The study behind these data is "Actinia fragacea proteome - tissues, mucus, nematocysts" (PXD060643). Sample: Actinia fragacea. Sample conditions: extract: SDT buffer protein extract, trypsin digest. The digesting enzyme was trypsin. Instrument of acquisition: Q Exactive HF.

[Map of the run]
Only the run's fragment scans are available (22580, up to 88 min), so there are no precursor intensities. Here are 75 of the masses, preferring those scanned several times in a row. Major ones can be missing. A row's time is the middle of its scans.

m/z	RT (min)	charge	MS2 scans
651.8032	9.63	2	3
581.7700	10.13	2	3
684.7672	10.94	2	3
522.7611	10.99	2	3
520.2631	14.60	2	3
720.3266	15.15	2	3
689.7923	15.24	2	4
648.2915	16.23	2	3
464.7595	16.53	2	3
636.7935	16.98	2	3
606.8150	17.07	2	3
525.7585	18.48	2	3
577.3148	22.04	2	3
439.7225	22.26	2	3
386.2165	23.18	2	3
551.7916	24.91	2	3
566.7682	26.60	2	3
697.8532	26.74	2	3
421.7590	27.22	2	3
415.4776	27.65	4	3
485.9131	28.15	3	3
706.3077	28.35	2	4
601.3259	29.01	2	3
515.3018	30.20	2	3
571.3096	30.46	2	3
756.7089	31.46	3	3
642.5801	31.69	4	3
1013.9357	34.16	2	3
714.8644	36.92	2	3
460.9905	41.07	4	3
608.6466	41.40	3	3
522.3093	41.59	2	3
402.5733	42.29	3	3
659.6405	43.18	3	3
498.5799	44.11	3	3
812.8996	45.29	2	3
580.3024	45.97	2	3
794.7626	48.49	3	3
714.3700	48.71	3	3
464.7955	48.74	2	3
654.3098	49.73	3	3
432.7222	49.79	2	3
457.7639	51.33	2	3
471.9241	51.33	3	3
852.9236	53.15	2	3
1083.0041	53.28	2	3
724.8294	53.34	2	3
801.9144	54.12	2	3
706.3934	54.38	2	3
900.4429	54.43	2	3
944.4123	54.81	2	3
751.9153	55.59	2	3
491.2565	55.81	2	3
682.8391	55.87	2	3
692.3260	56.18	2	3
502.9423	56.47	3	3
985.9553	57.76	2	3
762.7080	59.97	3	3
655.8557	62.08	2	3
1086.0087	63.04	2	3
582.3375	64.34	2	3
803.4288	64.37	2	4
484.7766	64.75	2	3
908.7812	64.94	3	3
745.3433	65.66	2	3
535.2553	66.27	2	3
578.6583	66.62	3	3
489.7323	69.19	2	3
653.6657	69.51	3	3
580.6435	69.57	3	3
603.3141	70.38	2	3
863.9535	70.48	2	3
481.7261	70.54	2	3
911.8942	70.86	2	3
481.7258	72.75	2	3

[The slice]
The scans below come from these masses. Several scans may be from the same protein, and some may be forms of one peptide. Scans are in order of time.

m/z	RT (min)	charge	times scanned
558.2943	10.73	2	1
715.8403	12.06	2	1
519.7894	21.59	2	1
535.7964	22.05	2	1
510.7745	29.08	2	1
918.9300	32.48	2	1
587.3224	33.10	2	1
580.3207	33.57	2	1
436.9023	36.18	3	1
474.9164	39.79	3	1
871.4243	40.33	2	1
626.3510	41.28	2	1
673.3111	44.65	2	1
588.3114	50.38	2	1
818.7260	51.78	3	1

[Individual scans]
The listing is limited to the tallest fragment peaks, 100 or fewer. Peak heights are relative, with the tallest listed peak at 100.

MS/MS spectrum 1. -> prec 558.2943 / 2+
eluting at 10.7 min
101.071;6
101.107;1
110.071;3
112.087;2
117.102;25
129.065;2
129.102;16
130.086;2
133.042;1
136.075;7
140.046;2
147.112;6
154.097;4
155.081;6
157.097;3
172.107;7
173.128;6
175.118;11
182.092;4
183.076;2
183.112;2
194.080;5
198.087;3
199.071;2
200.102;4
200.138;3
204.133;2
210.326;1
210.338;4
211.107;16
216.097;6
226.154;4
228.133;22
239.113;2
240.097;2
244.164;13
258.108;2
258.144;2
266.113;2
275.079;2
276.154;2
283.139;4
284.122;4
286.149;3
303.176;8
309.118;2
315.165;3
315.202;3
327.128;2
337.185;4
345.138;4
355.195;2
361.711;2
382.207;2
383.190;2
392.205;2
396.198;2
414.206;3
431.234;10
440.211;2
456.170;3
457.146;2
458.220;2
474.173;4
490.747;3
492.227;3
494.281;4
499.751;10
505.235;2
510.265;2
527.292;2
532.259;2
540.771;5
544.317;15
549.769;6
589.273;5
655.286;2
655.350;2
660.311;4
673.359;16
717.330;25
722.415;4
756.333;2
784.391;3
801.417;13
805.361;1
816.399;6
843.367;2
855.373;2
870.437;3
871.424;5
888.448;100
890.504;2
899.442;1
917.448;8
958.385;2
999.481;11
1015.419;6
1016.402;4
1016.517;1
Assigned peaks:
- y7, 888.448
- b2, 228.133
- y5, 673.359
- b2-NH3, 211.107
- y4, 544.317
- y6, 801.417
- y1, 175.118
- y8-NH3, 999.481
- y8-H2O++, 499.751
- y3, 431.234
- y2, 303.176
- internal QS, 216.097
- Q immonium, 101.071
- y7-NH3, 871.424
- y5++, 337.185
- internal SQE, 345.138
- y6-NH3, 784.391
- y2-NH3, 286.149
- y3-NH3, 414.206
- internal QS-H2O, 198.087
- a2, 200.138
- b3, 315.165
- y7-H2O, 870.437
- y6-H2O++, 392.205
- internal SQEL, 458.220
- internal QE, 258.108
- y5-H2O, 655.350
- internal QE-H2O, 240.097
- internal SQE-H2O, 327.128
- R-NH3 immonium, 112.087
- y4-NH3, 527.292
Sequence: VQSQELQQR
Posterior probability: 0.99
Alternatives: none

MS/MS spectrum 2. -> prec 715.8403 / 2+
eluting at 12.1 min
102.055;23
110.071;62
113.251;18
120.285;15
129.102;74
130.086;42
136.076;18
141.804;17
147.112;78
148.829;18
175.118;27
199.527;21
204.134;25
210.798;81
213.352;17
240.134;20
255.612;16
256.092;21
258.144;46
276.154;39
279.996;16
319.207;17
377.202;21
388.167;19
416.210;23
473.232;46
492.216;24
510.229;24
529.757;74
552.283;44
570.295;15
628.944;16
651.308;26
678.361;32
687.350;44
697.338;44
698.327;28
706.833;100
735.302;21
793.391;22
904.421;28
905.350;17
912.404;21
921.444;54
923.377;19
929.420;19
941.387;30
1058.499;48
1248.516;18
Assigned peaks:
- precursor-H2O++, 706.833
- y1, 147.112
- y9++, 529.757
- y1-H2O, 129.102
- H immonium, 110.071
- y8, 921.444
- y9, 1058.499
- y2-H2O, 258.144
- y1-NH3, 130.086
- y2, 276.154
- y6, 678.361
- b9, 941.387
- y8-NH3, 904.421
- b5-H2O, 492.216
- b5, 510.229
- a1, 102.055
- y7, 793.391
- y3, 377.202
- b3-H2O, 256.092
- b7-H2O, 735.302
- b9-H2O, 923.377
Sequence: EGSVHQDTSLTEK
Posterior probability: 0.99
Alternatives: none

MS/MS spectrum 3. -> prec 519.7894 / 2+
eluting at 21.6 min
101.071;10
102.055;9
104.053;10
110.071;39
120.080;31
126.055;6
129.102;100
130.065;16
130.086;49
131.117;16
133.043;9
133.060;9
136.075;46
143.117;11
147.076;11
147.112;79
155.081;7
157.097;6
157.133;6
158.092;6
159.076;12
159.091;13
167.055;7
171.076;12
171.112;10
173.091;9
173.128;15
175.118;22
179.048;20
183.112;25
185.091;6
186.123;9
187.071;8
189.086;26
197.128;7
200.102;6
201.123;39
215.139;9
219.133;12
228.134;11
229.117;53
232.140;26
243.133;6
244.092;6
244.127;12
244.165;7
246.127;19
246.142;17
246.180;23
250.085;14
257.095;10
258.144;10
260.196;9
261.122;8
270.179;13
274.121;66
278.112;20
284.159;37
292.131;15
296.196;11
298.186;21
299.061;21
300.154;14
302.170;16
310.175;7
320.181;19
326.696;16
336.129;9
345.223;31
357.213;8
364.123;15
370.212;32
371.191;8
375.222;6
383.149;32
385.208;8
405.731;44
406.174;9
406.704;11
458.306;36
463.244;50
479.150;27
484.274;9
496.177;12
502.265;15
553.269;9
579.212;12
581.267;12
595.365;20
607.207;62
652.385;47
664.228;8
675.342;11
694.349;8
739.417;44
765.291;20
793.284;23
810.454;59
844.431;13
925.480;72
Assigned peaks:
- y9, 925.480
- y8, 810.454
- b2, 229.117
- y9++, 463.244
- y6, 652.385
- y7, 739.417
- y8++, 405.731
- a2, 201.123
- H immonium, 110.071
- y4, 458.306
- y7++, 370.212
- y3, 345.223
- y2, 232.140
- y1, 175.118
- y5++, 298.186
- y5, 595.365
- y6++, 326.696
- b3, 300.154
- b6, 581.267
- a6, 553.269
- b7, 694.349
- y1-NH3, 158.092
Sequence: IDASGHLLGR
Posterior probability: 0.99
Alternatives: none

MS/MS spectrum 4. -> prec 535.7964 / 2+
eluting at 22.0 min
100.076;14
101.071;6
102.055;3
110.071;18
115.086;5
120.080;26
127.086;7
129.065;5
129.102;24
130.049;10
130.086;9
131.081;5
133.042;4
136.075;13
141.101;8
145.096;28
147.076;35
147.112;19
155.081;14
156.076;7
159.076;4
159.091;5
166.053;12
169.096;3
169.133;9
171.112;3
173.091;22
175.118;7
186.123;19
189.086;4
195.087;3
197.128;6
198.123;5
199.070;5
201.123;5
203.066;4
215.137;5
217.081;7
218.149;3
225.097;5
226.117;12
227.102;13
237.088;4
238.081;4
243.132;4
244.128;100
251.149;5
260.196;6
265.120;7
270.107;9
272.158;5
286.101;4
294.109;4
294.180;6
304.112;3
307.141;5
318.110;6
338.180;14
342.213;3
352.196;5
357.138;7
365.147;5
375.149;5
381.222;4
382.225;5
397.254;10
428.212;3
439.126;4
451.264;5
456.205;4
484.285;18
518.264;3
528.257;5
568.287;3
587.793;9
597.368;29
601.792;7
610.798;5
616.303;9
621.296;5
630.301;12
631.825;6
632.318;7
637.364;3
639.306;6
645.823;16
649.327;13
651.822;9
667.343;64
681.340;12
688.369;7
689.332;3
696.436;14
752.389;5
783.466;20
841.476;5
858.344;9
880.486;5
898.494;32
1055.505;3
Assigned peaks:
- y8, 898.494
- y5, 597.368
- a2, 145.096
- y1-H2O, 129.102
- b2, 173.091
- y7, 783.466
- y1, 147.112
- H immonium, 110.071
- y4, 484.285
- y6, 696.436
- internal LSH, 338.180
- b2-H2O, 155.081
- y3, 397.254
- y1-NH3, 130.086
- b3-H2O, 270.107
- b4-H2O, 357.138
- y2, 260.196
- b4, 375.149
- y8-H2O, 880.486
- internal LSHI, 451.264
- internal TDS-H2O, 286.101
- b5-H2O, 456.205
- internal TDS, 304.112
Sequence: ATDSVLSHIK
Posterior probability: 0.99
Alternatives: none

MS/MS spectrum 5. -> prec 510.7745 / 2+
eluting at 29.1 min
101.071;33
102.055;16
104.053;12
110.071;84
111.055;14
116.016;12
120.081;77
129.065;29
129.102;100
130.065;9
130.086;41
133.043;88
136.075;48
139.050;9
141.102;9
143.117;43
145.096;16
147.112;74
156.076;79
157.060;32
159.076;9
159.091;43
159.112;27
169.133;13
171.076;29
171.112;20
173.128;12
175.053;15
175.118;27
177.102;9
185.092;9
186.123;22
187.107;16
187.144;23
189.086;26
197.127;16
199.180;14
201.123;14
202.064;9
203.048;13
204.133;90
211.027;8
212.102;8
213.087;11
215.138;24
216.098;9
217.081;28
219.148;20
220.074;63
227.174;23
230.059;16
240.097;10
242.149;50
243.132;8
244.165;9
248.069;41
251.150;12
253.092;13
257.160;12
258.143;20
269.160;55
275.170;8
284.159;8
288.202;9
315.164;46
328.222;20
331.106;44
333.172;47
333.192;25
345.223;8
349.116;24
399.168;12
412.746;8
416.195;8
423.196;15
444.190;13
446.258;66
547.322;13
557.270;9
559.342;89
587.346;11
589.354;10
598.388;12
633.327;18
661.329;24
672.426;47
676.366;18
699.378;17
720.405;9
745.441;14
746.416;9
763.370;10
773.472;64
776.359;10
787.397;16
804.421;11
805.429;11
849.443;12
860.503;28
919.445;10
Assigned peaks:
- y1-H2O, 129.102
- y2, 204.133
- y5, 559.342
- a1, 133.043
- y1, 147.112
- y4, 446.258
- y7, 773.472
- a2, 220.074
- y3, 333.172
- y6, 672.426
- y3-H2O, 315.164
- b3-H2O, 331.106
- y1-NH3, 130.086
- b2, 248.069
- y8, 860.503
- b3, 349.116
- y2-H2O, 186.123
- internal TIL, 328.222
- E immonium, 102.055
- b2-H2O, 230.059
- y2-NH3, 187.107
- b4-H2O, 444.190
- b5-H2O, 557.270
Sequence: C[Carbamidomethyl]STILLEGK
Posterior probability: 0.99
Alternatives: none

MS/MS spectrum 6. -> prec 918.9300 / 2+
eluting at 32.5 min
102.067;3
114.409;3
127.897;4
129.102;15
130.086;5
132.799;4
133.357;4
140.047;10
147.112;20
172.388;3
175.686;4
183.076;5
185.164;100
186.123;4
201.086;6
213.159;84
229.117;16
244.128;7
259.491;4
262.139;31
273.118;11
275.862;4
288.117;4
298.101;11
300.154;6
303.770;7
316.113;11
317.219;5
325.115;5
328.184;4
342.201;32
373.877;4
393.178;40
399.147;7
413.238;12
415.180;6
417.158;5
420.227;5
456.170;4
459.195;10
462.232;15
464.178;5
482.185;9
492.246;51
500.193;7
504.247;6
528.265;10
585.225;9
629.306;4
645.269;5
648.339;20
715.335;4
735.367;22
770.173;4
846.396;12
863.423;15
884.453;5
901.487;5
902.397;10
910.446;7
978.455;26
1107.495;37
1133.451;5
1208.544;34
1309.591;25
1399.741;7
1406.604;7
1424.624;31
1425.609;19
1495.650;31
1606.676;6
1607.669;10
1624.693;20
Assigned peaks:
- a2, 185.164
- b2, 213.159
- y4, 492.246
- y3, 393.178
- y10, 1107.495
- y11, 1208.544
- b3, 342.201
- y14, 1495.650
- y2, 262.139
- y13, 1424.624
- y9, 978.455
- y12, 1309.591
- y7, 735.367
- y1, 147.112
- y15, 1624.693
- y6, 648.339
- internal VE, 229.117
- y1-H2O, 129.102
- y8, 863.423
- b4, 413.238
- y8-NH3, 846.396
- internal EAD, 316.113
- internal EAD-H2O, 298.101
- internal QSG, 273.118
- y15-NH3, 1607.669
- b5, 528.265
- y13-H2O, 1406.604
- y2-H2O, 244.128
- internal EA, 201.086
- internal VEAD, 415.180
- internal VEA, 300.154
- y15-H2O, 1606.676
- internal EADT, 417.158
- y1-NH3, 130.086
- internal EA-H2O, 183.076
- internal ADT, 288.117
- b6, 629.306
Sequence: IVEADTTEDQSGVVMDK
Posterior probability: 0.99
Alternatives: none

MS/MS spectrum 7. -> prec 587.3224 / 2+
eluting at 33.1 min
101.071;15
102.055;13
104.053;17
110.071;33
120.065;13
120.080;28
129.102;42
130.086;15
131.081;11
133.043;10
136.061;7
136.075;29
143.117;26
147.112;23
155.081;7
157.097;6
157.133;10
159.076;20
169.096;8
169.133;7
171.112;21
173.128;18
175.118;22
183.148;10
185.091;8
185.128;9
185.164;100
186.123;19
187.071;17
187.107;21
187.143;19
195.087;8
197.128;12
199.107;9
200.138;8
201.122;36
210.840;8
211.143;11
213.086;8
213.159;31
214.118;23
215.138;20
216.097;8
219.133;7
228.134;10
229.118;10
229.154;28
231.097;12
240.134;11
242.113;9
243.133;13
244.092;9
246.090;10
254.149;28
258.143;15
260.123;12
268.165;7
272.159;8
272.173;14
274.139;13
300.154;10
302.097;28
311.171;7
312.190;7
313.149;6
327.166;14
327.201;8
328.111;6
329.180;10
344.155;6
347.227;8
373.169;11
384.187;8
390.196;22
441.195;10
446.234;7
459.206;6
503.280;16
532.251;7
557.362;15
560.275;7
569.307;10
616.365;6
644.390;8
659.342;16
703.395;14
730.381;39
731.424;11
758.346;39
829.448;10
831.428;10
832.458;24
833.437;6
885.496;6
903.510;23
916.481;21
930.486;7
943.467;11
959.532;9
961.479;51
Assigned peaks:
- a2, 185.164
- y8, 961.479
- y1-H2O, 129.102
- b2, 213.159
- y1, 147.112
- y3, 390.196
- y4, 503.280
- y2-H2O, 258.143
- y1-NH3, 130.086
- y6, 703.395
- E immonium, 102.055
- y3-NH3, 373.169
- y8-H2O, 943.467
- y5, 616.365
- internal IEES, 459.206
Sequence: VIEESLINEK
Posterior probability: 0.99
Alternatives: none

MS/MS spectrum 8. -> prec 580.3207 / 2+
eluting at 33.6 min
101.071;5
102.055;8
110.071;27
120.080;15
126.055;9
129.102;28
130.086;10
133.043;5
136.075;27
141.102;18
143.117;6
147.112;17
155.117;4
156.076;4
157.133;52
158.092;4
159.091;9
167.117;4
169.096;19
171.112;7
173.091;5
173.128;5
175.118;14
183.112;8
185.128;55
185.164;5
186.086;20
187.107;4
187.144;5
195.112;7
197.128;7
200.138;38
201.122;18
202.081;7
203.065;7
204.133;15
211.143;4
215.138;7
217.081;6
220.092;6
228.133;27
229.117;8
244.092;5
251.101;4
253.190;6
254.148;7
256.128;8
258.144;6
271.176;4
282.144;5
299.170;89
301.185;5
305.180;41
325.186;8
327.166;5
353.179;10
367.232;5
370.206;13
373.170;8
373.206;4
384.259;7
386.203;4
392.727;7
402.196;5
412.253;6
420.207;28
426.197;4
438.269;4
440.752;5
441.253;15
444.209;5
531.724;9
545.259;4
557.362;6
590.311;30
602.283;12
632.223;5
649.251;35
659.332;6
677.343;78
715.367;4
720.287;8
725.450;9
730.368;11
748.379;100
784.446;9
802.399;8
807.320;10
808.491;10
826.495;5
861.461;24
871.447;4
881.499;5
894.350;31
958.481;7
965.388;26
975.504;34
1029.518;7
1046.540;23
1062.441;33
Assigned peaks:
- y8, 748.379
- b3, 299.170
- y7, 677.343
- b2, 185.128
- a2, 157.133
- y3, 305.180
- internal NL-CO, 200.138
- y10, 975.504
- y6, 590.311
- y1-H2O, 129.102
- y4, 420.207
- internal NL, 228.133
- y9, 861.461
- y11, 1046.540
- internal AN, 186.086
- internal LD-CO, 201.122
- y1, 147.112
- y2, 204.133
- internal ANLA, 370.206
- y8-H2O, 730.368
- y1-NH3, 130.086
- internal LD, 229.117
- internal SGLD, 373.170
- a4, 384.259
- y10-NH3, 958.481
- internal GL, 171.112
- y11-NH3, 1029.518
- internal GL-CO, 143.117
- b4, 412.253
- y7-H2O, 659.332
- internal SGL, 258.144
- internal DT, 217.081
- b3-NH3, 282.144
- y4-H2O, 402.196
- internal AN-CO, 158.092
- y2-NH3, 187.107
- internal NLAS, 386.203
- b2-H2O, 167.117
- a3, 271.176
Sequence: IANLASGLDTGK
Posterior probability: 0.99
Alternatives: none

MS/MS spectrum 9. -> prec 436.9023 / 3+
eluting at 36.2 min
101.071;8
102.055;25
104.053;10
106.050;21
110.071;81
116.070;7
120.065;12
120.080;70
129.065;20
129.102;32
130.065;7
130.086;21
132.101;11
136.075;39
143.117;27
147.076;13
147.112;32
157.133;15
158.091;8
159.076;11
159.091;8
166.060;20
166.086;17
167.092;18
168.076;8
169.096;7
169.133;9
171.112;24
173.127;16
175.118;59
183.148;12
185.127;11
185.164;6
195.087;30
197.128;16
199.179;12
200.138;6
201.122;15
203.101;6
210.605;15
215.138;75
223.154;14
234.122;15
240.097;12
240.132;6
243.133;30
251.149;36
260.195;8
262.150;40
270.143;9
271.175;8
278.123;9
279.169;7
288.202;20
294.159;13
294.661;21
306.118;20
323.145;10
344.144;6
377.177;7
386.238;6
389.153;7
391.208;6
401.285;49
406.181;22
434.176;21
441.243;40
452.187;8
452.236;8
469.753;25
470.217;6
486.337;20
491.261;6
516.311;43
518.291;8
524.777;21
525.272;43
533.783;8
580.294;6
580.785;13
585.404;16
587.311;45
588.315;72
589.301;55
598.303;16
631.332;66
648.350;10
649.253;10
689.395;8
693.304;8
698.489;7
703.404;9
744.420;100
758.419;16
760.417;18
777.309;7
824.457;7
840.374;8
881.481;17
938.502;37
Assigned peaks:
- y6, 744.420
- H immonium, 110.071
- a2, 215.138
- y5, 631.332
- y1, 175.118
- y10-H2O++, 589.301
- y3, 401.285
- y9-NH3++, 525.272
- y4, 516.311
- y7++, 441.243
- y8, 938.502
- b2, 243.133
- y8++, 469.753
- E immonium, 102.055
- y9-H2O++, 524.777
- y2, 288.202
- y7, 881.481
- y10++, 598.303
- internal QGH, 323.145
- y2-NH3, 271.175
- y1-NH3, 158.091
- Q immonium, 101.071
- internal EQGH, 452.187
- y9++, 533.783
- internal LDD, 344.144
Sequence: IEQGHLDDILR
Posterior probability: 0.99
Alternatives: none

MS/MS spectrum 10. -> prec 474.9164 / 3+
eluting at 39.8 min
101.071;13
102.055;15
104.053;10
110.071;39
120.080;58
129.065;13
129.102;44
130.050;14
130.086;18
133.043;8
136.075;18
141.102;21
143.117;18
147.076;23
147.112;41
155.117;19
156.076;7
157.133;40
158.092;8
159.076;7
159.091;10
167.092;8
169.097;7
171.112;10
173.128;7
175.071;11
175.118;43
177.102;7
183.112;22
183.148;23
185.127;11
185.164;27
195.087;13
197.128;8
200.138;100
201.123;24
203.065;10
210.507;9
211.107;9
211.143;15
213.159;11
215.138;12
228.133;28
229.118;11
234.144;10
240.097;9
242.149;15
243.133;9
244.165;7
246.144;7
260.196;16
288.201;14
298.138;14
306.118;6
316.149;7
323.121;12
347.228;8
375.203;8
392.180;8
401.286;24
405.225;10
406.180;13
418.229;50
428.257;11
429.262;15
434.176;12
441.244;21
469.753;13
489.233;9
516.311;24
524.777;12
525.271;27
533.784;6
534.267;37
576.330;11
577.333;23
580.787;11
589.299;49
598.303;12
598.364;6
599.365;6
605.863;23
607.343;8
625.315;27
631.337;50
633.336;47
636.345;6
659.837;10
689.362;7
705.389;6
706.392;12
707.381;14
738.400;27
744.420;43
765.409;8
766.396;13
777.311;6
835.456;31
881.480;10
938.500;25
Relative to scan 9, the neutral mass is about 114.04 Da heavier. Shared peaks include scan 9's y5, y6, y7, y7++, y8, y8++, y9++ and y10++.
Assigned peaks:
- a2, 200.138
- y5, 631.337
- y10-H2O++, 589.299
- y6, 744.420
- y1, 175.118
- H immonium, 110.071
- b2, 228.133
- y9-NH3++, 525.271
- y8, 938.500
- y3, 401.286
- y4, 516.311
- y7++, 441.244
- E immonium, 102.055
- y2, 288.201
- y8++, 469.753
- Q immonium, 101.071
- y9-H2O++, 524.777
- y10++, 598.303
- y7, 881.480
- b2-NH3, 211.107
- y1-NH3, 158.092
- y9++, 533.784
Sequence: NIEQGHLDDILR
Posterior probability: 0.99
Alternatives: none

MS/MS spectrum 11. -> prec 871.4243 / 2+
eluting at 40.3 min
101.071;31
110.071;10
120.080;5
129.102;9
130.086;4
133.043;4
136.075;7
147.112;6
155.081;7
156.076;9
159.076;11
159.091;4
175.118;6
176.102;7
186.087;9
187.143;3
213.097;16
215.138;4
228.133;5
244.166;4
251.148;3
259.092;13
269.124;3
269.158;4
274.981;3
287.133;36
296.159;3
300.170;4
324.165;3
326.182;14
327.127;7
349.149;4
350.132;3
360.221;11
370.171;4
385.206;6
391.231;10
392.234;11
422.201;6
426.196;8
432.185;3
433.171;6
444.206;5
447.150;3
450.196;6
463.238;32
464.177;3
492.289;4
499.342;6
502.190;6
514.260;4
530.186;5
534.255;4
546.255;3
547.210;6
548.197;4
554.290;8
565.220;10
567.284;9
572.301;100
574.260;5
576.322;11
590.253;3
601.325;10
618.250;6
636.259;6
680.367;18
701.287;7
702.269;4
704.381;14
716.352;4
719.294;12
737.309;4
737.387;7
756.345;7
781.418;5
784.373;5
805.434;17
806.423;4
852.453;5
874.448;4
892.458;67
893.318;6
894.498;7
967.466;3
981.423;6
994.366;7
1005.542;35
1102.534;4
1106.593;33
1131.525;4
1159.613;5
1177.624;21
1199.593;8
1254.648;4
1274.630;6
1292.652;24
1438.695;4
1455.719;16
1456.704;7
Assigned peaks:
- y9, 892.458
- b3, 287.133
- y10, 1005.542
- y11, 1106.593
- y4, 463.238
- Q immonium, 101.071
- y13, 1292.652
- y12, 1177.624
- y8, 805.434
- y2, 213.097
- y14, 1455.719
- y7, 704.381
- y3, 326.182
- b7-H2O, 719.294
- y5, 576.322
- b2, 159.076
- H immonium, 110.071
- b5, 565.220
- internal GQ, 186.087
- y1, 156.076
- Y immonium, 136.075
- b4, 450.196
- b4-NH3, 433.171
- b5-H2O, 547.210
- a4, 422.201
- b6, 636.259
- b6-H2O, 618.250
- y12-H2O, 1159.613
- b7, 737.309
- internal TI, 215.138
- y9-H2O, 874.448
- internal GQY, 349.149
- b5-NH3, 548.197
- internal YDA, 350.132
- internal GQYD, 464.177
- b4-H2O, 432.185
- b3-H2O, 269.124
- internal TI-CO, 187.143
- internal IH, 251.148
Sequence: TGQYDATISTGAIHIGH
Posterior probability: 0.99
Alternatives: none

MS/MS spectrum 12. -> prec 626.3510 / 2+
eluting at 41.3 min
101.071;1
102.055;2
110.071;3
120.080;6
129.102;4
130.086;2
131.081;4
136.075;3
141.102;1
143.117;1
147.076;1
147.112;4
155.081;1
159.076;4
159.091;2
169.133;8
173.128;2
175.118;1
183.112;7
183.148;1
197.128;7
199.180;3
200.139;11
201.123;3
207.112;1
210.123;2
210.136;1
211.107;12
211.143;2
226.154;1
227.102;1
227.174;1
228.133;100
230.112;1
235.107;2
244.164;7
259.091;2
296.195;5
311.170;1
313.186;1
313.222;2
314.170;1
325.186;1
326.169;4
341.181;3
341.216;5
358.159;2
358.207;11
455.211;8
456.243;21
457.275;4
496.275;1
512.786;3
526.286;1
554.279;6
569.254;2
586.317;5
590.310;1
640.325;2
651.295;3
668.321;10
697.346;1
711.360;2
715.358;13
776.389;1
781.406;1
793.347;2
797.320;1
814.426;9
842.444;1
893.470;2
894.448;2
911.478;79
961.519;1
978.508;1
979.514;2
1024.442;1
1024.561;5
Assigned peaks:
- b2, 228.133
- y8, 911.478
- y8++, 456.243
- y6, 715.358
- b2-NH3, 211.107
- y3, 358.207
- a2, 200.139
- internal PVEEVN, 668.321
- y7, 814.426
- internal PV-CO, 169.133
- internal PVEE, 455.211
- y2, 244.164
- internal PV, 197.128
- internal PVEEV, 554.279
- y5, 586.317
- b3, 341.216
- y9, 1024.561
- y4, 457.275
- y1-H2O, 129.102
- y1, 147.112
- internal PVE, 326.169
- y3-NH3, 341.181
- y9++, 512.786
- y8-NH3, 894.448
- y8-H2O, 893.470
- b2-H2O, 210.123
- internal VEE, 358.159
- a3, 313.222
- y1-NH3, 130.086
- internal EE, 259.091
- internal IP, 211.143
- E immonium, 102.055
- internal NIP, 325.186
- y6-H2O, 697.346
- y2-H2O, 226.154
- internal VNP, 311.170
- internal IP-CO, 183.148
Sequence: LNIPVEEVNPK
Posterior probability: 0.99
Alternatives: none

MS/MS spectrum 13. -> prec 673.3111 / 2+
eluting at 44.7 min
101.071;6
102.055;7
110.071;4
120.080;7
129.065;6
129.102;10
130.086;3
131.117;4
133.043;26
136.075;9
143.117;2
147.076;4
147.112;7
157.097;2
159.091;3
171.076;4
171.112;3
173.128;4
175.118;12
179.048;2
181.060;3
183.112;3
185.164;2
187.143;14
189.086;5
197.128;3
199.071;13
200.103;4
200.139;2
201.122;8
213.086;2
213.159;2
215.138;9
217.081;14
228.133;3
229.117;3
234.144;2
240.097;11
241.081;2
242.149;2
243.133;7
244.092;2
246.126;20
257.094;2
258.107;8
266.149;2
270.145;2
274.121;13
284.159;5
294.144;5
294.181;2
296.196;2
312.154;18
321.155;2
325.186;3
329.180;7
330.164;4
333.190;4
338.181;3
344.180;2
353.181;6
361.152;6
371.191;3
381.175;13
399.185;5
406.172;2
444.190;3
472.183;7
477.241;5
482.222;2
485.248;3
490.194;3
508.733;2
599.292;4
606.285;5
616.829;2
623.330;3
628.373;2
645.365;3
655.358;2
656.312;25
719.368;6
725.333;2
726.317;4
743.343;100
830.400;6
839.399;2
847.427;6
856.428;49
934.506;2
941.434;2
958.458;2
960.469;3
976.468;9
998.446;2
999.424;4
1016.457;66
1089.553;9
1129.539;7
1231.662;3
Assigned peaks:
- y6, 743.343
- y8, 1016.457
- y7, 856.428
- C(cam) immonium, 133.043
- y5, 656.312
- internal IC[Carbamidomethyl]-CO, 246.126
- b3-H2O, 312.154
- b2, 217.081
- internal IC[Carbamidomethyl], 274.121
- b2-H2O, 199.071
- y1, 175.118
- Y immonium, 136.075
- internal SI, 201.122
- b4-H2O, 472.183
- a1, 102.055
- y9, 1129.539
- F immonium, 120.080
- internal SIC[Carbamidomethyl], 361.152
- a2, 189.086
- y6-NH3, 726.317
- b3, 330.164
- y4, 599.292
- internal SI-CO, 173.128
- y8-NH3, 999.424
- b4, 490.194
- y2, 338.181
- internal SI-H2O, 183.112
- y3, 485.248
- y8++, 508.733
- y8-H2O, 998.446
- y2-NH3, 321.155
- y7-NH3, 839.399
- internal SGNF, 406.172
- y6-H2O, 725.333
Sequence: ESIC[Carbamidomethyl]ISGNFYR
Posterior probability: 0.99
Alternatives: none

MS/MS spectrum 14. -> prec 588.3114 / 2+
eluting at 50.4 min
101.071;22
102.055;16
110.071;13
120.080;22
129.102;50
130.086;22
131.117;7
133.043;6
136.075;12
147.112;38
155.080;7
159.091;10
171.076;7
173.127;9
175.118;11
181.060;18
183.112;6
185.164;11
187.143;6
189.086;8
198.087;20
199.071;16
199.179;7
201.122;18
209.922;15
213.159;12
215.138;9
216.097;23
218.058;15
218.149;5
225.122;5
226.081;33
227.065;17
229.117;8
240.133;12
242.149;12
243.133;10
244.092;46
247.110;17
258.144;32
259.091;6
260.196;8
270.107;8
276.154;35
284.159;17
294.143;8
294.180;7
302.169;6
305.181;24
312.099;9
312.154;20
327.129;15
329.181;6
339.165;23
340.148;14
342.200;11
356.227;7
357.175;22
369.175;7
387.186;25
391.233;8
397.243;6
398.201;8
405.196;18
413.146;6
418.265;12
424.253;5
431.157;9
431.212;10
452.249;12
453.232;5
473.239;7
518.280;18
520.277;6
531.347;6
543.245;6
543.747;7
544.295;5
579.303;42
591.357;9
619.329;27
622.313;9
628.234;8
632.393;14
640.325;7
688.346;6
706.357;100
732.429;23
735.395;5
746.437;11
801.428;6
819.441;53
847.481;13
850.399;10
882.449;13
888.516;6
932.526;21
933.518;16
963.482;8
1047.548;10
Assigned peaks:
- y6, 706.357
- y7, 819.441
- y1-H2O, 129.102
- b2, 244.092
- precursor-H2O++, 579.303
- y1, 147.112
- y2, 276.154
- b2-H2O, 226.081
- y2-H2O, 258.144
- y5, 619.329
- y3-H2O, 387.186
- a2, 216.097
- b3-H2O, 339.165
- b3, 357.175
- y1-NH3, 130.086
- a1, 101.071
- y8, 932.526
- y4, 518.280
- internal LS, 201.122
- y3, 405.196
- b2-NH3, 227.065
- internal LST-H2O, 284.159
- E immonium, 102.055
- b3-NH3, 340.148
- b8-H2O, 882.449
- b4-H2O, 452.249
- internal DIL, 342.200
- internal STLE, 431.212
- y9, 1047.548
- internal LE, 243.133
- internal TL, 215.138
- internal LS-CO, 173.127
- internal ST, 189.086
- internal DI, 229.117
- internal ST-H2O, 171.076
- b6-H2O, 640.325
- y7-H2O, 801.428
- internal LST, 302.169
- internal TL-CO, 187.143
- internal LS-H2O, 183.112
- y6-H2O, 688.346
- internal EE, 259.091
- a3, 329.181
- b4-NH3, 453.232
- internal LE-H2O, 225.122
Sequence: QDILSTLEEK
Posterior probability: 0.99
Alternatives: none

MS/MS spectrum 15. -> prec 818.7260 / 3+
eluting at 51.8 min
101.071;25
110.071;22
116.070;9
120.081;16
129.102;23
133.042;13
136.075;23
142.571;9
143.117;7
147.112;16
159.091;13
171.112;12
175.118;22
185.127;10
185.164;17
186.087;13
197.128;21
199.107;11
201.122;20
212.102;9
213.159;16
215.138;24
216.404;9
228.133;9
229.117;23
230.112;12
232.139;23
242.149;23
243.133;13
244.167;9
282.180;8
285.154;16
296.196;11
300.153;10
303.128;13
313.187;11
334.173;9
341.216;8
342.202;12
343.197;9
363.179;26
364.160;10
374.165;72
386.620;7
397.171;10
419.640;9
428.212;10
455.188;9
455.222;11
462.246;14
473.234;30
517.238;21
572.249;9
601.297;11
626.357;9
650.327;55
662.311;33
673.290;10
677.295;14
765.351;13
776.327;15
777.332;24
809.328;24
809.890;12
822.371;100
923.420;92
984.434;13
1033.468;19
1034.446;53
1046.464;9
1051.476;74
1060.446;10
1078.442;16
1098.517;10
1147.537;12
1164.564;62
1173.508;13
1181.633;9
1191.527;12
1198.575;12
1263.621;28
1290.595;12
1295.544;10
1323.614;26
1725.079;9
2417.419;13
Assigned peaks:
- y8, 822.371
- y9, 923.420
- y10, 1051.476
- b4, 374.165
- y11, 1164.564
- y6, 650.327
- y10-NH3, 1034.446
- b5, 473.234
- y12, 1263.621
- y3, 363.179
- Q immonium, 101.071
- y2, 232.139
- internal IQ, 242.149
- internal VE, 229.117
- y1, 175.118
- y10-H2O++, 517.238
- internal TV, 201.122
- y10-H2O, 1033.468
- internal LV-CO, 185.164
- b11, 1078.442
- internal LV, 213.159
- internal NAV, 285.154
- y4, 462.246
- internal NA, 186.087
- y7, 765.351
- C(cam) immonium, 133.042
- b3, 303.128
- b12-H2O, 1173.508
- b12, 1191.527
- y11-NH3, 1147.537
- b13, 1290.595
- internal QT, 230.112
- internal AV, 171.112
- b5-H2O, 455.222
- internal AVE, 300.153
- internal QT-H2O, 212.102
- internal IQT, 343.197
- internal VIQ, 341.216
- internal AV-CO, 143.117
Sequence: STNAVEGTC[Carbamidomethyl]TGLVIQTGDSTVMGR
Posterior probability: 0.99
Alternatives: none

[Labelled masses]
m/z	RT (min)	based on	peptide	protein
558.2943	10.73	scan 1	VQSQELQQR	MICOS complex subunit MIC60 (A0A6P8J1K4)
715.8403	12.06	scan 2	EGSVHQDTSLTEK	MICOS complex subunit MIC60 (A0A6P8J1K4)
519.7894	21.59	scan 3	IDASGHLLGR	Large ribosomal subunit protein uL13 (A0A6P8IZI8)
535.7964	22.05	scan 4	ATDSVLSHIK	MICOS complex subunit MIC60 (A0A6P8J1K4)
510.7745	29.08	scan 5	C[Carbamidomethyl]STILLEGK	Sodium/potassium-transporting ATPase subunit alpha (A0A6P8HIS4)
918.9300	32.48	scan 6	IVEADTTEDQSGVVMDK	Sodium/potassium-transporting ATPase subunit alpha (A0A6P8HIS4)
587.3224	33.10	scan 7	VIEESLINEK	Methyltransferase-like protein 27 (A0A6P8IHB2)
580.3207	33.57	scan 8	IANLASGLDTGK	Sodium/potassium-transporting ATPase subunit alpha (A0A6P8HIS4)
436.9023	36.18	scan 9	IEQGHLDDILR	Sodium/potassium-transporting ATPase subunit alpha (A0A6P8HIS4)
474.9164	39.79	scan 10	NIEQGHLDDILR	Sodium/potassium-transporting ATPase subunit alpha (A0A6P8HIS4)
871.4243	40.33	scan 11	TGQYDATISTGAIHIGH	Methyltransferase-like protein 27 (A0A6P8IHB2)
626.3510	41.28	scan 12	LNIPVEEVNPK	Sodium/potassium-transporting ATPase subunit alpha (A0A6P8HIS4)
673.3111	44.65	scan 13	ESIC[Carbamidomethyl]ISGNFYR	Large ribosomal subunit protein uL13 (A0A6P8IZI8)
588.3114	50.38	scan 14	QDILSTLEEK	Large ribosomal subunit protein uL13 (A0A6P8IZI8)
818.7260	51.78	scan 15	STNAVEGTC[Carbamidomethyl]TGLVIQTGDSTVMGR	Sodium/potassium-transporting ATPase subunit alpha (A0A6P8HIS4)

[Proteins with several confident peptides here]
- Scans 1, 2 and 4: 3 peptides of MICOS complex subunit MIC60 (LOC116307369, A0A6P8J1K4, Actinia tenebrosa). These scans cover residues 286-298, 334-343 and 580-588 of its 823 residues.
- Scans 3, 13 and 14: 3 peptides of Large ribosomal subunit protein uL13 (LOC116306645, A0A6P8IZI8, Actinia tenebrosa). These scans cover residues 9-18, 39-49 and 150-159 of its 201 residues.
- Scans 5, 6, 8, 9, 10, 12 and 15: 7 peptides of Sodium/potassium-transporting ATPase subunit alpha (LOC116291703, A0A6P8HIS4, Actinia tenebrosa). These scans cover residues 89-124, 240-256, 361-369, 492-502 and 516-527 of its 867 residues.
- Scans 7 and 11: 2 peptides of Methyltransferase-like protein 27 (LOC116301139, A0A6P8IHB2, Actinia tenebrosa). These scans cover residues 128-144 and 166-175 of its 224 residues.